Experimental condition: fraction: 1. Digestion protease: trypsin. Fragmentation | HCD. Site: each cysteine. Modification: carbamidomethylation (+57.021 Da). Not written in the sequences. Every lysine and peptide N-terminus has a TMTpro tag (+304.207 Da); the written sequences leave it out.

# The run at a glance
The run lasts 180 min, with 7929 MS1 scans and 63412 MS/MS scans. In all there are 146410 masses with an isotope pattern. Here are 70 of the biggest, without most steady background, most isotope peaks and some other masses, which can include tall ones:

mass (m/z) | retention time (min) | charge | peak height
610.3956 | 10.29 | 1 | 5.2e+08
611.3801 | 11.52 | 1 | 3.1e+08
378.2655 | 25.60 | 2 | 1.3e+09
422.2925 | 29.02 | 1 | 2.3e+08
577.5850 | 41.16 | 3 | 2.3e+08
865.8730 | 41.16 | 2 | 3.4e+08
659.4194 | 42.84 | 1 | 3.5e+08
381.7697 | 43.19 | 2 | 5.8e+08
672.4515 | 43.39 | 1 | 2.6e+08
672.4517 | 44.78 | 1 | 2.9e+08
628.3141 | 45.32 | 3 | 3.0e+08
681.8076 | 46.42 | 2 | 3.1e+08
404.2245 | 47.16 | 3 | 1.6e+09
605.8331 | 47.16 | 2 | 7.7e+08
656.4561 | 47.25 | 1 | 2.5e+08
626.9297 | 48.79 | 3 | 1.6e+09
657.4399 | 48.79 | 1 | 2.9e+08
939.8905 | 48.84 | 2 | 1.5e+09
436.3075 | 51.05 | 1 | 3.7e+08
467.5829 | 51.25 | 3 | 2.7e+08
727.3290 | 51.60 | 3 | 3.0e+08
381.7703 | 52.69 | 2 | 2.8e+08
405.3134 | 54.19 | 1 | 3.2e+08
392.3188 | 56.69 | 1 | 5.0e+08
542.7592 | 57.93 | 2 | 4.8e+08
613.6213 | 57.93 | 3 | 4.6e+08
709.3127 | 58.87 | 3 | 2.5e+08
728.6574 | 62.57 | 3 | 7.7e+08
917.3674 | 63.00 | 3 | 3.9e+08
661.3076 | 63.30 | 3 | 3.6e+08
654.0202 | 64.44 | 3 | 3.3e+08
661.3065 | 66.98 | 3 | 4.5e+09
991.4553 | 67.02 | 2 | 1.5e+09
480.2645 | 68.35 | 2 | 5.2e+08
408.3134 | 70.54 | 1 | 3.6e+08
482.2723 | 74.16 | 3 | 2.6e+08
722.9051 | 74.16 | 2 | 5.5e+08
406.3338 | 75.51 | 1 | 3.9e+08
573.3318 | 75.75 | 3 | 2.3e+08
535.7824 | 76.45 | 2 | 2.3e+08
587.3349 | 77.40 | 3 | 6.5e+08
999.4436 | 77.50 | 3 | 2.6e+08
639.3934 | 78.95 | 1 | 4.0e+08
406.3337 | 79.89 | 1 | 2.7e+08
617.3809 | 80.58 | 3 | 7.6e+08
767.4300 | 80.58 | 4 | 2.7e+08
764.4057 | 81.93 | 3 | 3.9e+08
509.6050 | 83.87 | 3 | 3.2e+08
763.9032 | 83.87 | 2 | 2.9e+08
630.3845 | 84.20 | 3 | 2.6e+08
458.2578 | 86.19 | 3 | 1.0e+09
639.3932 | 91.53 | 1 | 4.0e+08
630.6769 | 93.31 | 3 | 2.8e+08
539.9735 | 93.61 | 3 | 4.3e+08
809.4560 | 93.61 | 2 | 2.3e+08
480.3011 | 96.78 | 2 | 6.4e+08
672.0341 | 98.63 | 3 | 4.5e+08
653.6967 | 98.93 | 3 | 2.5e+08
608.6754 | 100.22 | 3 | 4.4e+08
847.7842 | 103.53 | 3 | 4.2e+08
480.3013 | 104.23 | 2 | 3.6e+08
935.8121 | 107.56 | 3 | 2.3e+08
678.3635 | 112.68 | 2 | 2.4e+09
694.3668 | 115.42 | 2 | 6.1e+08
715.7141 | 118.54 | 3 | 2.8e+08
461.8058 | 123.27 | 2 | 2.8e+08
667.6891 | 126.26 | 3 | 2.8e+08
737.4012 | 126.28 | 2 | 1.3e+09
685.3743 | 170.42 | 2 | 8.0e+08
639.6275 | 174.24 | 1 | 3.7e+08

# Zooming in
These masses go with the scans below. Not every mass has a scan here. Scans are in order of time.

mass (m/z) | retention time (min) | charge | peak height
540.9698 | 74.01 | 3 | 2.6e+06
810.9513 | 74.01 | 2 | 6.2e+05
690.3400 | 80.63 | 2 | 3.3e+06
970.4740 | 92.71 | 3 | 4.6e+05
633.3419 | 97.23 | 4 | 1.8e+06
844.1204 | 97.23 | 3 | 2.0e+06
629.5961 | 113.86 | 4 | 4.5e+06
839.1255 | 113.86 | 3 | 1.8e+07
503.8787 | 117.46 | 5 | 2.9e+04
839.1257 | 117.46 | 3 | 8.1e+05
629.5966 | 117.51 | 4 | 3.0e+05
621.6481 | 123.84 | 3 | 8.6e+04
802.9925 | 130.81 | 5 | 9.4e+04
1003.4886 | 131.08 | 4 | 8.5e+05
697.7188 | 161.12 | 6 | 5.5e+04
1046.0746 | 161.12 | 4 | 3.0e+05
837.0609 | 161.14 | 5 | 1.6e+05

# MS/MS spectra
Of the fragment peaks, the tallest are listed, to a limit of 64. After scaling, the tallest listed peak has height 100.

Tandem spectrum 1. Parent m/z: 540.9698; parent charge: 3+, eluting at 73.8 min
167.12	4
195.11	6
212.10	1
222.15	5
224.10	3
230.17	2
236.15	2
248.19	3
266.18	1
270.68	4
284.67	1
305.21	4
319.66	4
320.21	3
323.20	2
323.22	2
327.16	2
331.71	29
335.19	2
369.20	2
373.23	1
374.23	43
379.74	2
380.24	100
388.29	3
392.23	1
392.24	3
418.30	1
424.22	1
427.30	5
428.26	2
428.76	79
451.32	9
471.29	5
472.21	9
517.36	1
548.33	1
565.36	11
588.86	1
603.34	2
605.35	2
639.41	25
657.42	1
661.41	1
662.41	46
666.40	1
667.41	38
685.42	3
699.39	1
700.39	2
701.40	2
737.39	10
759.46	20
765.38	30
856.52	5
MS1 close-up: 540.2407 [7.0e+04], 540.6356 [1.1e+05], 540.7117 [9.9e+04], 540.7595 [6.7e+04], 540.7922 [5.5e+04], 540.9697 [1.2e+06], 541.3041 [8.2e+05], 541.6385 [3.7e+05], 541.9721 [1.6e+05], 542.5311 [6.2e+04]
Top candidate: S[Phospho]PPVPPPNK (confident)
Peak identities:
- 167.12: PP-CO internal
- 195.11: PP internal
- 212.10: PN internal
- 305.21: whole tag
- 323.20: y3-NH3++
- 331.71: y3++
- 380.24: y4++
- 428.76: y5++
- 451.32: y1+
- 471.29: b2-H3PO4+
- 472.21: b1+
- 548.33: y2-NH3+
- 565.36: y2+
- 662.41: y3+
- 667.41: b4-H3PO4+
- 737.39: a4+
- 759.46: y4+
- 765.38: b4+
- 856.52: y5+

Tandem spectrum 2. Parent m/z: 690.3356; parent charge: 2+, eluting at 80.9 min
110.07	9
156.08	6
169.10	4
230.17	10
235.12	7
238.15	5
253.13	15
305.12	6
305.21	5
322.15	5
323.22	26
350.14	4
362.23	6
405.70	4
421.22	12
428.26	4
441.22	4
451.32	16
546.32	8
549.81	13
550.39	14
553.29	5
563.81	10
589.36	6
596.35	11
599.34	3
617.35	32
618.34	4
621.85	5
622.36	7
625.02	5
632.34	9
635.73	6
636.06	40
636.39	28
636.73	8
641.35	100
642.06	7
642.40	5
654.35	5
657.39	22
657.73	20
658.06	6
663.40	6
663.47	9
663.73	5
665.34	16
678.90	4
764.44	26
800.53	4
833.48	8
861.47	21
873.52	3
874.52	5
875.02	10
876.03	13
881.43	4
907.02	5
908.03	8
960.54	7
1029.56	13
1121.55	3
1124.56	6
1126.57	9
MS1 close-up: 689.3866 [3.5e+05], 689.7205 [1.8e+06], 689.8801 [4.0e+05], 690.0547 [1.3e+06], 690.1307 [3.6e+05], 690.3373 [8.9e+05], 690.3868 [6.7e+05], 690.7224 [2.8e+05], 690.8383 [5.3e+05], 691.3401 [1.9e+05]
Top candidate: GPSAPFVS[Phospho]PH (confident)
Peak identities:
- 110.07: imm(H)
- 156.08: y1+
- 235.12: y2-H2O+
- 253.13: y2+
- 305.21: whole tag
- 322.15: y3-H3PO4+
- 362.23: b1+
- 421.22: y4-H3PO4+
- 546.32: b3+
- 589.36: a4+
- 599.34: b4-H2O+
- 617.35: b4+
- 641.35: parent-H3PO4++
- 665.34: y6-H3PO4+
- 833.48: a6+
- 861.47: b6+
- 960.54: b7+
- 1029.56: b8-H3PO4+

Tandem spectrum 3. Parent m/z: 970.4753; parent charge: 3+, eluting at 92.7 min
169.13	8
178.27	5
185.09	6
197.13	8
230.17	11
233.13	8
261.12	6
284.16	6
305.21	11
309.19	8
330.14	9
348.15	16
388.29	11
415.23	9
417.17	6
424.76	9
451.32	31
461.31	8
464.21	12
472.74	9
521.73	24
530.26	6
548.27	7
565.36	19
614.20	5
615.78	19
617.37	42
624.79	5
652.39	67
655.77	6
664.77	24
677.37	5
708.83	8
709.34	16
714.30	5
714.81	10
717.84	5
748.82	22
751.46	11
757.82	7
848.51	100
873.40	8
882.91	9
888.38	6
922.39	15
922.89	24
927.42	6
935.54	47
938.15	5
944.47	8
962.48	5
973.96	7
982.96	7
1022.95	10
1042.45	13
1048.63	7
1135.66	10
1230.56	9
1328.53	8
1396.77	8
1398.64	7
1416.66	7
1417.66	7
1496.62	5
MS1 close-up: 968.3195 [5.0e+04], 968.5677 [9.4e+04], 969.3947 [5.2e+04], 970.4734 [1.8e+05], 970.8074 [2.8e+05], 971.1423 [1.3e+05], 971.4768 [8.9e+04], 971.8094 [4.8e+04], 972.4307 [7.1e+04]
Top candidate: RSS[Phospho]PDDGNDVSPYSLSPVSNK (leaning); RS[Phospho]SPDDGNDVSPYSLSPVSNK (doubtful)
These differ only in where the modification sits.
Peak identities (top candidate):
- 169.13: PV-CO internal
- 185.09: SP internal
- 197.13: PV internal
- 233.13: PY-CO internal
- 261.12: PY internal
- 284.16: VSP internal
- 305.21: whole tag
- 309.19: b3-H3PO4++
- 330.14: SPY-H2O internal
- 348.15: SPY internal
- 415.23: b5-H3PO4++
- 424.76: y5++
- 451.32: y1+
- 461.31: b1+
- 464.21: b5++
- 472.74: b6-H3PO4++
- 521.73: b6++
- 548.27: PYSLS internal
- 565.36: y2+
- 614.20: PDDGND internal
- 615.78: b9-H3PO4++
- 617.37: b3-H3PO4+
- 652.39: y3+
- 655.77: b9-H2O++
- 664.77: b9++
- 708.83: b11-H3PO4++
- 714.30: b10++
- 748.82: b11-H2O++
- 751.46: y4+
- 757.82: b11++
- 848.51: y5+
- 922.39: b14-H2O++
- 922.89: b14-H2O++ isotope
- 927.42: b5+
- 935.54: y6+
- 944.47: b6-H3PO4+
- 1022.95: b16-NH3++
- 1042.45: b6+
- 1048.63: y7+
- 1135.66: y8+
- 1230.56: b9-H3PO4+
- 1328.53: b9+
- 1416.66: b11-H3PO4+
- 1417.66: b11-H3PO4+ isotope
- 1496.62: b11-H2O+

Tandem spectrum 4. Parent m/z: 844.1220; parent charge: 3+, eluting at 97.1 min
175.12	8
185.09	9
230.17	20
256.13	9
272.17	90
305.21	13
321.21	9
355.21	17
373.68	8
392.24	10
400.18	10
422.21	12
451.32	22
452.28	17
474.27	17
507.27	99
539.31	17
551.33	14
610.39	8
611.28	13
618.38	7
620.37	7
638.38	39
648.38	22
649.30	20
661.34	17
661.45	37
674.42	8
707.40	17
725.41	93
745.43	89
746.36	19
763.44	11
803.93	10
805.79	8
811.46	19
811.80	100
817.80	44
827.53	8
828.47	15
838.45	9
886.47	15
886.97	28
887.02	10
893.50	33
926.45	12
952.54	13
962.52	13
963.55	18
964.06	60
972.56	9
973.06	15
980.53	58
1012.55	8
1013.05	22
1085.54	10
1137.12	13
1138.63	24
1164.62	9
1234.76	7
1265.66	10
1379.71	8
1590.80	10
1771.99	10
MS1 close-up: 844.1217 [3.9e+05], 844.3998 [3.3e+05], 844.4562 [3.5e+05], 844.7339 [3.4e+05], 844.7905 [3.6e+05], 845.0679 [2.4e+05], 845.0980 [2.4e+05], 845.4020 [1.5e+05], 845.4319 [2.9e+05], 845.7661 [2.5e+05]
Top candidate: SDPGPPTEIPGPRPS[Phospho]PLK (fairly confident)
Peak identities:
- 305.21: whole tag
- 392.24: b1+
- 451.32: y1+
- 507.27: b2+
- 661.34: b4+
- 661.45: y3+
- 674.42: y10-H3PO4++
- 811.46: parent-H3PO4+++
- 827.53: y5-H3PO4+
- 838.45: y12++
- 886.47: b15-H3PO4++
- 886.97: b15-H3PO4++ isotope
- 926.45: b15-H2O++
- 963.55: y16-H3PO4++
- 1012.55: y16++
- 1085.54: b8+
- 1234.76: y9-H3PO4+

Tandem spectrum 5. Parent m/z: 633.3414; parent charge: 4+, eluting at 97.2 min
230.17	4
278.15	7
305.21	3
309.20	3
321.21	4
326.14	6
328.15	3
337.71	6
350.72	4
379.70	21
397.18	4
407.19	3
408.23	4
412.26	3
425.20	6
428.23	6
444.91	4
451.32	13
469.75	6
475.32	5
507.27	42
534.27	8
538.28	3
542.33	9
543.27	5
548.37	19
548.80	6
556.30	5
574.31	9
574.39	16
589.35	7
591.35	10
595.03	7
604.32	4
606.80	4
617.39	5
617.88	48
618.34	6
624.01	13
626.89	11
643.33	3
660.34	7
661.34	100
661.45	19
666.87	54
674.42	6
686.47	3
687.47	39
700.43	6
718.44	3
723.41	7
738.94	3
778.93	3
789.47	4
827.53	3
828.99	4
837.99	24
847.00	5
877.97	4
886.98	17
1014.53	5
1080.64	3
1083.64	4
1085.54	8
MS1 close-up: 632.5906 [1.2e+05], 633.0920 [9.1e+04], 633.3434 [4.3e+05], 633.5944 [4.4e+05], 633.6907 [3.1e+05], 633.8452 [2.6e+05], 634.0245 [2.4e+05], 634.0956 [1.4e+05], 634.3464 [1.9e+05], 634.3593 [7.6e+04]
Same neutral mass as scan 4, in a different charge state and at about the same time. Recurring here: that scan's b2+, b4+, b8+, y1+ and y3+.
Top candidate: SDPGPPTEIPGPRPS[Phospho]PLK (fairly confident)
Peak identities:
- 305.21: whole tag
- 328.15: PTE internal
- 408.23: PGPR internal
- 425.20: PPTE internal
- 444.91: y9+++
- 451.32: y1+
- 507.27: b2+
- 538.28: PPTEI internal
- 604.32: b3+
- 617.88: y9-H3PO4++
- 618.34: y8++
- 624.01: y14+++
- 643.33: b4-H2O+
- 661.34: b4+
- 661.45: y3+
- 666.87: y9++
- 674.42: y10-H3PO4++
- 723.41: y10++
- 738.94: y11-H3PO4++
- 778.93: y11-H2O++
- 789.47: y12-H3PO4++
- 827.53: y5-H3PO4+
- 837.99: y13-H3PO4++
- 877.97: y13-H2O++
- 886.98: y13++
- 1085.54: b8+

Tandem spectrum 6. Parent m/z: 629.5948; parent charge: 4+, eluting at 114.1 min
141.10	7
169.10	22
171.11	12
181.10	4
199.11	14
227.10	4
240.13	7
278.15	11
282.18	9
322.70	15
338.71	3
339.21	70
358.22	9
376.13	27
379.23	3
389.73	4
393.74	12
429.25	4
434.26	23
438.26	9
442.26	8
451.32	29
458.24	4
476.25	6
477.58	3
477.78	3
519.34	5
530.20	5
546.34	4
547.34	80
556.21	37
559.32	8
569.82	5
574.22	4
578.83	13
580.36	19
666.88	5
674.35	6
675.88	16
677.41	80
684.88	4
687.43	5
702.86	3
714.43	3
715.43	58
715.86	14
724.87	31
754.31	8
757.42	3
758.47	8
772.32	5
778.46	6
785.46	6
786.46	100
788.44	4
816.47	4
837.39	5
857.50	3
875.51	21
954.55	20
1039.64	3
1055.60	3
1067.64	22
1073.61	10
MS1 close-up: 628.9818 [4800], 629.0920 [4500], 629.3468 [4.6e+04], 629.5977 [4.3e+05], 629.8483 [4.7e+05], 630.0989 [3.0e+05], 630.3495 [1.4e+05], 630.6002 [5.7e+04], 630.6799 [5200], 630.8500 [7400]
Top candidate: EIPAAPALPPT[Phospho]PTPTPEK (fairly confident)
Peak identities:
- 141.10: PA-CO internal
- 169.10: PA internal
- 171.11: PT-CO internal
- 181.10: PT-H2O internal
- 199.11: PT internal
- 227.10: PE internal
- 240.13: PAA internal
- 282.18: IPA internal
- 339.21: y3++
- 376.13: PPT[Phospho] internal
- 379.23: PALP internal
- 389.73: y4++
- 429.25: y5-H2O++
- 434.26: b1+
- 438.26: y5++
- 451.32: y1+
- 519.34: a2+
- 547.34: b2+
- 574.22: PPT[Phospho]PT internal
- 578.83: y8-H3PO4++
- 580.36: y2+
- 675.88: y10-H3PO4++
- 677.41: y3+
- 687.43: a4+
- 715.43: b4+
- 715.86: y10-H2O++
- 724.87: y10++
- 758.47: a5+
- 778.46: y4+
- 786.46: b5+
- 816.47: y13-H3PO4++
- 857.50: y5-H2O+
- 875.51: y5+
- 954.55: b7+
- 1039.64: a8+
- 1055.60: y7-H2O+
- 1067.64: b8+
- 1073.61: y7+

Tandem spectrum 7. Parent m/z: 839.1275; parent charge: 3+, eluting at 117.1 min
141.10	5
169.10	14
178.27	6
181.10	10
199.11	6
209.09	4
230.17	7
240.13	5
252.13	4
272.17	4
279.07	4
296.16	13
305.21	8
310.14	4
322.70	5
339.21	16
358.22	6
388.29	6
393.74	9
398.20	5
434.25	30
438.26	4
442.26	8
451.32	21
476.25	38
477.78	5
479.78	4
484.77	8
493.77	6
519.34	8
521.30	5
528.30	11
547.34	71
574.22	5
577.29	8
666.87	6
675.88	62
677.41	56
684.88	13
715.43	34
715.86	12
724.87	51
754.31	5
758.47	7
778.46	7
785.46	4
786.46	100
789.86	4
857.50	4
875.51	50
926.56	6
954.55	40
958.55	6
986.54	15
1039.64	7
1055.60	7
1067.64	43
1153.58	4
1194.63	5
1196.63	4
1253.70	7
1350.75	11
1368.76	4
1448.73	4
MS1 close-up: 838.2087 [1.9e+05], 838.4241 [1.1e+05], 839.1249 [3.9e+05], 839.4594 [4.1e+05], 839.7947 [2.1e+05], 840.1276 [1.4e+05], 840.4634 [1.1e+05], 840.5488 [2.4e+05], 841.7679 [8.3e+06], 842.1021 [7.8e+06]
The same neutral mass as scan 6, in a different charge state, but 3 min later. A modification may sit on another residue here, which would move the fragments between the two sites. Shared peaks include that scan's b8+, y1+, y3+, y3++, y4+, y5+, y5++ and y10++.
Top candidate: EIPAAPALPPTPT[Phospho]PTPEK (confident)
Peak identities:
- 141.10: PA-CO internal
- 169.10: PA internal
- 181.10: PT-H2O internal
- 199.11: PT internal
- 240.13: PAA internal
- 279.07: PT[Phospho] internal
- 296.16: PPT internal
- 305.21: whole tag
- 339.21: y3++
- 434.25: b1+
- 438.26: y5++
- 451.32: y1+
- 479.78: y6-H3PO4++
- 519.34: a2+
- 521.30: PAAPAL internal
- 528.30: y7-H3PO4++
- 547.34: b2+
- 574.22: PPTPT[Phospho] internal
- 577.29: y7++
- 675.88: y10-H3PO4++
- 677.41: y3+
- 715.43: b4+
- 715.86: y10-H2O++
- 724.87: y10++
- 758.47: a5+
- 778.46: y4+
- 786.46: b5+
- 857.50: y5-H2O+
- 875.51: y5+
- 926.56: a7+
- 954.55: b7+
- 958.55: y6-H3PO4+
- 1039.64: a8+
- 1055.60: y7-H3PO4+
- 1067.64: b8+
- 1153.58: y7+
- 1253.70: y9-H3PO4+
- 1350.75: y10-H3PO4+
- 1448.73: y10+

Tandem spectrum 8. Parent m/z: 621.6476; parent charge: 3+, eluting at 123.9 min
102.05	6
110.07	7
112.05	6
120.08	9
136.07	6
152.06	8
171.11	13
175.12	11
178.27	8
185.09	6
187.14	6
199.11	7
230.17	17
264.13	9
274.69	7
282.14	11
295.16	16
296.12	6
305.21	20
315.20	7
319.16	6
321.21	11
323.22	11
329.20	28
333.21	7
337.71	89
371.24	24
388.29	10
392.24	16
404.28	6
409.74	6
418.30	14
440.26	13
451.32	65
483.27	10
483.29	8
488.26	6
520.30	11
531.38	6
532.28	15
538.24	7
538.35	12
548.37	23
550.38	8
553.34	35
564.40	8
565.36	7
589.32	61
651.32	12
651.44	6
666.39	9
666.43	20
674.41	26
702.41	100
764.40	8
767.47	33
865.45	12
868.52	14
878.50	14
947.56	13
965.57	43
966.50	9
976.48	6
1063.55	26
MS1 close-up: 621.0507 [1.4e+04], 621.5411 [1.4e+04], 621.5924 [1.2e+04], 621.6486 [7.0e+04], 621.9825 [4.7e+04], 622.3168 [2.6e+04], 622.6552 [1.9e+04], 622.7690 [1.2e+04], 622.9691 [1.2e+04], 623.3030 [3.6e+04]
Top candidate: SQS[Phospho]LPTTLLS[Phospho]PVR (confident)
Peak identities:
- 171.11: PT-CO internal
- 175.12: y1+
- 199.11: PT internal
- 305.21: whole tag
- 371.24: y3+
- 392.24: b1+
- 440.26: y4-H3PO4+
- 483.29: y9-H3PO4++
- 520.30: b2+
- 532.28: y9++
- 538.24: y4+
- 553.34: y5-H3PO4+
- 589.32: b3-H3PO4+
- 651.32: y5+
- 666.43: y6-H3PO4+
- 702.41: b4-H3PO4+
- 764.40: y6+
- 767.47: y7-H3PO4+
- 865.45: y7+
- 868.52: y8-H3PO4+
- 965.57: y9-H3PO4+
- 966.50: y8+
- 1063.55: y9+

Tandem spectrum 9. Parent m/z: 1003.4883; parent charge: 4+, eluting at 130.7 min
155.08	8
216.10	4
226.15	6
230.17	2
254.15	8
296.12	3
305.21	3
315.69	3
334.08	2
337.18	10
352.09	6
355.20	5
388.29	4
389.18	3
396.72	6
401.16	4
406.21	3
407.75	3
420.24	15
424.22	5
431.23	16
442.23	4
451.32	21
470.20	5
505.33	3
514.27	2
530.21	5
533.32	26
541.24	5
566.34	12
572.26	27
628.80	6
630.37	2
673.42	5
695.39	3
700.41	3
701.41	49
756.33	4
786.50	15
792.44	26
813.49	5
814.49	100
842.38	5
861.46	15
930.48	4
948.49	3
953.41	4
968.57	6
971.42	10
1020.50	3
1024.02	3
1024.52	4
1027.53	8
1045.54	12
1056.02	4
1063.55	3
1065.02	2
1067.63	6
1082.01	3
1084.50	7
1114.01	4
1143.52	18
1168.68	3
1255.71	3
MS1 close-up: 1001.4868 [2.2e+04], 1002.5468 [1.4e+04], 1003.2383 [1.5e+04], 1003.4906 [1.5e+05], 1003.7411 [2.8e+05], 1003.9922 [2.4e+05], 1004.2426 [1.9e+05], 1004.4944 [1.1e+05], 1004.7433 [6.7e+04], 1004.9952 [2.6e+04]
Top candidate: DLPAIPGVTSPTSDEPPM[Oxidation]QASQSQLPSS[Phospho]PEDK (confident)
Peak identities:
- 155.08: PG internal
- 216.10: SQ internal
- 254.15: PGV internal
- 305.21: whole tag
- 334.08: PSS[Phospho]-H2O internal
- 352.09: PSS[Phospho] internal
- 355.20: PGVT internal
- 396.72: y4++
- 401.16: PTSD internal
- 420.24: b1+
- 431.23: y5-H3PO4++
- 442.23: PGVTS internal
- 451.32: y1+
- 470.20: PPM[Oxidation]Q internal
- 505.33: a2+
- 530.21: PTSDE internal
- 533.32: b2+
- 541.24: PPM[Oxidation]QA internal
- 566.34: y2+
- 572.26: y7++
- 628.80: y8++
- 630.37: b3+
- 673.42: a4+
- 695.39: y3+
- 701.41: b4+
- 786.50: a5+
- 792.44: y4+
- 814.49: b5+
- 861.46: y5-H3PO4+
- 948.49: y6-H3PO4+
- 968.57: b7+
- 1045.54: y7-H3PO4+
- 1065.02: y17-H3PO4++
- 1067.63: b8+
- 1082.01: y17-CH4SO++
- 1114.01: y17++
- 1143.52: y7+
- 1168.68: b9+
- 1255.71: b10+

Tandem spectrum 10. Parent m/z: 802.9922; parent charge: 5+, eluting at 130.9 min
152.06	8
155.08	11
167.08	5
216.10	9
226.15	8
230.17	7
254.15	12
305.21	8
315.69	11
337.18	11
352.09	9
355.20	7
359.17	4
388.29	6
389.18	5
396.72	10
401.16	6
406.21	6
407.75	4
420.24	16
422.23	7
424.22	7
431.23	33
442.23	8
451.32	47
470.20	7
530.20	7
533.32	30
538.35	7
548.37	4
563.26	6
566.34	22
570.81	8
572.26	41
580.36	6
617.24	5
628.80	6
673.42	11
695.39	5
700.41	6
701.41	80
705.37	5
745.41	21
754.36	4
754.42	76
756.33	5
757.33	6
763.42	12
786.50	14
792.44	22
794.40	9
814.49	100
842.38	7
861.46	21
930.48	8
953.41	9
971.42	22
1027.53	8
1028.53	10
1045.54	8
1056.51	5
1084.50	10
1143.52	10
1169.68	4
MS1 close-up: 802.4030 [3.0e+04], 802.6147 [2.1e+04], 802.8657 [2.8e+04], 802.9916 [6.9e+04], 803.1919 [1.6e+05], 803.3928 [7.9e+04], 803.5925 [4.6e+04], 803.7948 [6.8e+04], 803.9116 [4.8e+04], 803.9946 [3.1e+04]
The same neutral mass as scan 9, at another charge and at about the same time. The peaks in common include scan 9's y1+, y2+, y3+, y4+, y4++, y7+, y7++ and y8++.
Top candidate: DLPAIPGVTSPTSDEPPM[Oxidation]QASQSQLPSS[Phospho]PEDK (fairly confident)
Peak identities:
- 155.08: PG internal
- 216.10: SQ internal
- 254.15: PGV internal
- 305.21: whole tag
- 352.09: PSS[Phospho] internal
- 355.20: PGVT internal
- 396.72: y4++
- 401.16: PTSD internal
- 420.24: b1+
- 431.23: y5-H3PO4++
- 442.23: PGVTS internal
- 451.32: y1+
- 470.20: PPM[Oxidation]Q internal
- 530.20: PTSDE internal
- 533.32: b2+
- 563.26: y7-H2O++
- 566.34: y2+
- 572.26: y7++
- 628.80: y8++
- 673.42: a4+
- 695.39: y3+
- 701.41: b4+
- 786.50: a5+
- 792.44: y4+
- 814.49: b5+
- 861.46: y5-H3PO4+
- 1045.54: y7-H3PO4+
- 1143.52: y7+

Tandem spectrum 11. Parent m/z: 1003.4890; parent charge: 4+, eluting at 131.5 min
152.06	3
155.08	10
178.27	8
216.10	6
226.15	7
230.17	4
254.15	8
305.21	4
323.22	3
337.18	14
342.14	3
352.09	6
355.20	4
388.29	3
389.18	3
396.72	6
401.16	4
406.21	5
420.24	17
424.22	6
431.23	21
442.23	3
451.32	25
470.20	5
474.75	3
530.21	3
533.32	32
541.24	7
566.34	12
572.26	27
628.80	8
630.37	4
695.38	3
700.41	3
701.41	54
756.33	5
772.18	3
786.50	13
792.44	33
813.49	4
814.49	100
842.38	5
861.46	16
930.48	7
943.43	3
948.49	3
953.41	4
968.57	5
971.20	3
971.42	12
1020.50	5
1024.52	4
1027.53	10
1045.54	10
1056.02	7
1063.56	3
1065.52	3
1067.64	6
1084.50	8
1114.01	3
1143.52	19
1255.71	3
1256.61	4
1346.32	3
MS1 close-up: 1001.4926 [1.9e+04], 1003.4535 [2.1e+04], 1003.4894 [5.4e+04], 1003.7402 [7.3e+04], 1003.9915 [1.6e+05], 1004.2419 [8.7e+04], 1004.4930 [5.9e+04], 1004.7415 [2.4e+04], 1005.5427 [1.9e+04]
Same neutral mass as scan 10, at another charge. The peaks in common include scan 10's y1+, y2+, y3+, y4+, y4++, y7+, y7++ and y8++.
Top candidate: DLPAIPGVTSPTSDEPPM[Oxidation]QASQSQLPSS[Phospho]PEDK (confident)
Peak identities:
- 155.08: PG internal
- 216.10: SQ internal
- 254.15: PGV internal
- 305.21: whole tag
- 342.14: PPM[Oxidation] internal
- 352.09: PSS[Phospho] internal
- 355.20: PGVT internal
- 396.72: y4++
- 401.16: PTSD internal
- 420.24: b1+
- 431.23: y5-H3PO4++
- 442.23: PGVTS internal
- 451.32: y1+
- 470.20: PPM[Oxidation]Q internal
- 474.75: y6-H3PO4++
- 530.21: PTSDE internal
- 533.32: b2+
- 541.24: PPM[Oxidation]QA internal
- 566.34: y2+
- 572.26: y7++
- 628.80: y8++
- 630.37: b3+
- 695.38: y3+
- 701.41: b4+
- 786.50: a5+
- 792.44: y4+
- 814.49: b5+
- 861.46: y5-H3PO4+
- 948.49: y6-H3PO4+
- 968.57: b7+
- 1045.54: y7-H3PO4+
- 1067.64: b8+
- 1114.01: y17++
- 1143.52: y7+
- 1255.71: b10+
- 1256.61: y8+

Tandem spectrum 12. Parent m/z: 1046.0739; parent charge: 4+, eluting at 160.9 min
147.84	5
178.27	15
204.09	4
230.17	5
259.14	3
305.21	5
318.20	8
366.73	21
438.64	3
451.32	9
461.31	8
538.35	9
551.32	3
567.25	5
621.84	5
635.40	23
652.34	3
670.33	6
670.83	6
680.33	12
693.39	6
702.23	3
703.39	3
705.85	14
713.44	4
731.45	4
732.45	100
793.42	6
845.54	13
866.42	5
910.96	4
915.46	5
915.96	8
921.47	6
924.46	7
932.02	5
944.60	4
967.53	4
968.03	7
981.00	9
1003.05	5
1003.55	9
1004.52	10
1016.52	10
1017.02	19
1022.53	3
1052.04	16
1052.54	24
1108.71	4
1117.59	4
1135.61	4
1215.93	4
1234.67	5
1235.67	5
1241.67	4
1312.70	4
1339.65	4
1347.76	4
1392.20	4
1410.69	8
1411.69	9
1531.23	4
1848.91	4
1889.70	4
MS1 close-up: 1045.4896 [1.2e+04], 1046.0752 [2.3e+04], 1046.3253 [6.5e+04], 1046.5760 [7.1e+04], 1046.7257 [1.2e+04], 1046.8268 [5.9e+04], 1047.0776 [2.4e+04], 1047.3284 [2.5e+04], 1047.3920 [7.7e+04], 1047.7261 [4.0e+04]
Top candidate: RPESVGS[Phospho]LEAPGPSVIAAPPSGGGNLLQTLVLPPSK (leaning); RPES[Phospho]VGSLEAPGPSVIAAPPSGGGNLLQTLVLPPSK (doubtful)
These differ only in where the modification sits.
Peak identities (top candidate):
- 305.21: whole tag
- 318.20: y3++
- 366.73: y4++
- 451.32: y1+
- 461.31: b1+
- 538.35: y2+
- 551.32: PGPSVI internal
- 635.40: y3+
- 670.33: b9++
- 670.83: b9++ isotope
- 705.85: b10++
- 732.45: y4+
- 845.54: y5+
- 866.42: b14-NH3++
- 915.46: b15-H2O++
- 915.96: b15-H2O++ isotope
- 924.46: b15++
- 932.02: b16-H3PO4++
- 944.60: y6+
- 967.53: b17-H3PO4++
- 968.03: b17-H3PO4++ isotope
- 981.00: b16++
- 1003.05: b18-H3PO4++
- 1003.55: b18-H3PO4++ isotope
- 1016.52: b17++
- 1017.02: b17++ isotope
- 1052.04: b18++
- 1052.54: b18++ isotope
- 1241.67: b9-H3PO4+
- 1339.65: b9+
- 1410.69: b10+
- 1411.69: b10+ isotope

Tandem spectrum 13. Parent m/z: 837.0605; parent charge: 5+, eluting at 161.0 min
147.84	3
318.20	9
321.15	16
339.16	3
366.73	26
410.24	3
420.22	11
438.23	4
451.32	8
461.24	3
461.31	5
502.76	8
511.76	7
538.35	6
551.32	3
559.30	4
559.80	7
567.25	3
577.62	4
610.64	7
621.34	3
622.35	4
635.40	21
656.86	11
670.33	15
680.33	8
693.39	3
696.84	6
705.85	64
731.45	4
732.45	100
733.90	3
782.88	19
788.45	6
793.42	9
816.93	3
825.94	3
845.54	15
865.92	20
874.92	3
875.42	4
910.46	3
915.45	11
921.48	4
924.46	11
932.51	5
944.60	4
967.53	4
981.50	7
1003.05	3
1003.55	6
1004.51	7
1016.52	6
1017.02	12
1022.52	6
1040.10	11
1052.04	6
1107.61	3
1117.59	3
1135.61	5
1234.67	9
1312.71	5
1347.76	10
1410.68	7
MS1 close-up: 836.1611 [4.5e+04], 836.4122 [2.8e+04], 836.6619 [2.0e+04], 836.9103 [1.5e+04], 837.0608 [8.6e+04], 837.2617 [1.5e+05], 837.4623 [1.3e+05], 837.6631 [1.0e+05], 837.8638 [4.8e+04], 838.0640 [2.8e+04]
Top candidate: RPESVGS[Phospho]LEAPGPSVIAAPPSGGGNLLQTLVLPPSK (leaning); RPES[Phospho]VGSLEAPGPSVIAAPPSGGGNLLQTLVLPPSK (doubtful)
These differ only in where the modification sits.
Peak identities (top candidate):
- 318.20: y3++
- 339.16: PGPS internal
- 366.73: y4++
- 438.23: PGPSV internal
- 451.32: y1+
- 461.31: b1+
- 538.35: y2+
- 551.32: PGPSVI internal
- 621.34: b9-H3PO4++
- 635.40: y3+
- 656.86: b10-H3PO4++
- 670.33: b9++
- 696.84: b10-H2O++
- 705.85: b10++
- 732.45: y4+
- 733.90: b12-H3PO4++
- 782.88: b12++
- 825.94: b14-H3PO4++
- 845.54: y5+
- 865.92: b14-H2O++
- 874.92: b14++
- 875.42: b14++ isotope
- 915.45: b15-H2O++
- 924.46: b15++
- 944.60: y6+
- 967.53: b17-H3PO4++
- 1003.05: b18-H3PO4++
- 1003.55: b18-H3PO4++ isotope
- 1016.52: b17++
- 1017.02: b17++ isotope
- 1040.10: y18++
- 1052.04: b18++
- 1312.71: b10-H3PO4+
- 1410.68: b10+

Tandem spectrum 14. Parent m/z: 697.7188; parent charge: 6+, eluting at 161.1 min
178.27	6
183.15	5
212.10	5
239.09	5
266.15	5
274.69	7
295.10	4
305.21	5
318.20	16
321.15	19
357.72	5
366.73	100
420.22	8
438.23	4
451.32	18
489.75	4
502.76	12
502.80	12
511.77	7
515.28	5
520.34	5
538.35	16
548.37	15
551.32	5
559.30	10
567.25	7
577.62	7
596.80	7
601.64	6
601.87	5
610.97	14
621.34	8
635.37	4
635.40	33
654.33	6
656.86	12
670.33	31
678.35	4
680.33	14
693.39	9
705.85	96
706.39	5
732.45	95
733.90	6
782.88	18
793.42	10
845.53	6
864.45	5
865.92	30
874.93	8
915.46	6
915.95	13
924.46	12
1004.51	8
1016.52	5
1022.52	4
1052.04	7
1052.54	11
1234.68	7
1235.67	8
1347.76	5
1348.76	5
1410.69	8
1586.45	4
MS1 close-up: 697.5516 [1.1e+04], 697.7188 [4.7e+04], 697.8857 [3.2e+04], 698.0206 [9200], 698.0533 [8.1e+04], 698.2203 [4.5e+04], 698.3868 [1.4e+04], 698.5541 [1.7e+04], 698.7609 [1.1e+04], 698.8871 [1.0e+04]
Top candidate: RPESVGS[Phospho]LEAPGPSVIAAPPSGGGNLLQTLVLPPSK (leaning); RPES[Phospho]VGSLEAPGPSVIAAPPSGGGNLLQTLVLPPSK (doubtful)
These differ only in where the modification sits.
Peak identities (top candidate):
- 266.15: APP internal
- 305.21: whole tag
- 318.20: y3++
- 357.72: y4-H2O++
- 366.73: y4++
- 438.23: PGPSV internal
- 451.32: y1+
- 520.34: y2-H2O+
- 538.35: y2+
- 551.32: PGPSVI internal
- 596.80: b8-H2O++
- 621.34: b9-H3PO4++
- 635.40: y3+
- 656.86: b10-H3PO4++
- 670.33: b9++
- 705.85: b10++
- 732.45: y4+
- 733.90: b12-H3PO4++
- 782.88: b12++
- 845.53: y5+
- 865.92: b14-H2O++
- 874.93: b14++
- 915.46: b15-H2O++
- 915.95: b15-NH3++
- 924.46: b15++
- 1016.52: b17++
- 1052.04: b18++
- 1052.54: b18++ isotope
- 1410.69: b10+

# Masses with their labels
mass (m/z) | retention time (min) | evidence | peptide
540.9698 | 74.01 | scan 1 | S[Phospho]PPVPPPNK
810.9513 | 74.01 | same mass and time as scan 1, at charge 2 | S[Phospho]PPVPPPNK
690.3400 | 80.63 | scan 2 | GPSAPFVS[Phospho]PH
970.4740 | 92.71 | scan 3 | RSS[Phospho]PDDGNDVSPYSLSPVSNK (site uncertain)
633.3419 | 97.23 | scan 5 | SDPGPPTEIPGPRPS[Phospho]PLK
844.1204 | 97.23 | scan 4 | SDPGPPTEIPGPRPS[Phospho]PLK
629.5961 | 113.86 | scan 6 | EIPAAPALPPT[Phospho]PTPTPEK
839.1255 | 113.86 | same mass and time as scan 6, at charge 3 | EIPAAPALPPT[Phospho]PTPTPEK
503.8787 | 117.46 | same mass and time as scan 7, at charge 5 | EIPAAPALPPTPT[Phospho]PTPEK
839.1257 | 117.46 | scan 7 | EIPAAPALPPTPT[Phospho]PTPEK
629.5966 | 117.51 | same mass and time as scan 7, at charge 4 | EIPAAPALPPTPT[Phospho]PTPEK
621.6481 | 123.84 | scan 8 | SQS[Phospho]LPTTLLS[Phospho]PVR
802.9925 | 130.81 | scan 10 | DLPAIPGVTSPTSDEPPM[Oxidation]QASQSQLPSS[Phospho]PEDK
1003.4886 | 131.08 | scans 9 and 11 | DLPAIPGVTSPTSDEPPM[Oxidation]QASQSQLPSS[Phospho]PEDK
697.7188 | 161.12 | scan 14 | RPESVGS[Phospho]LEAPGPSVIAAPPSGGGNLLQTLVLPPSK (site uncertain)
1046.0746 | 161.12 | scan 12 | RPESVGS[Phospho]LEAPGPSVIAAPPSGGGNLLQTLVLPPSK (site uncertain)
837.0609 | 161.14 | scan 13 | RPESVGS[Phospho]LEAPGPSVIAAPPSGGGNLLQTLVLPPSK (site uncertain)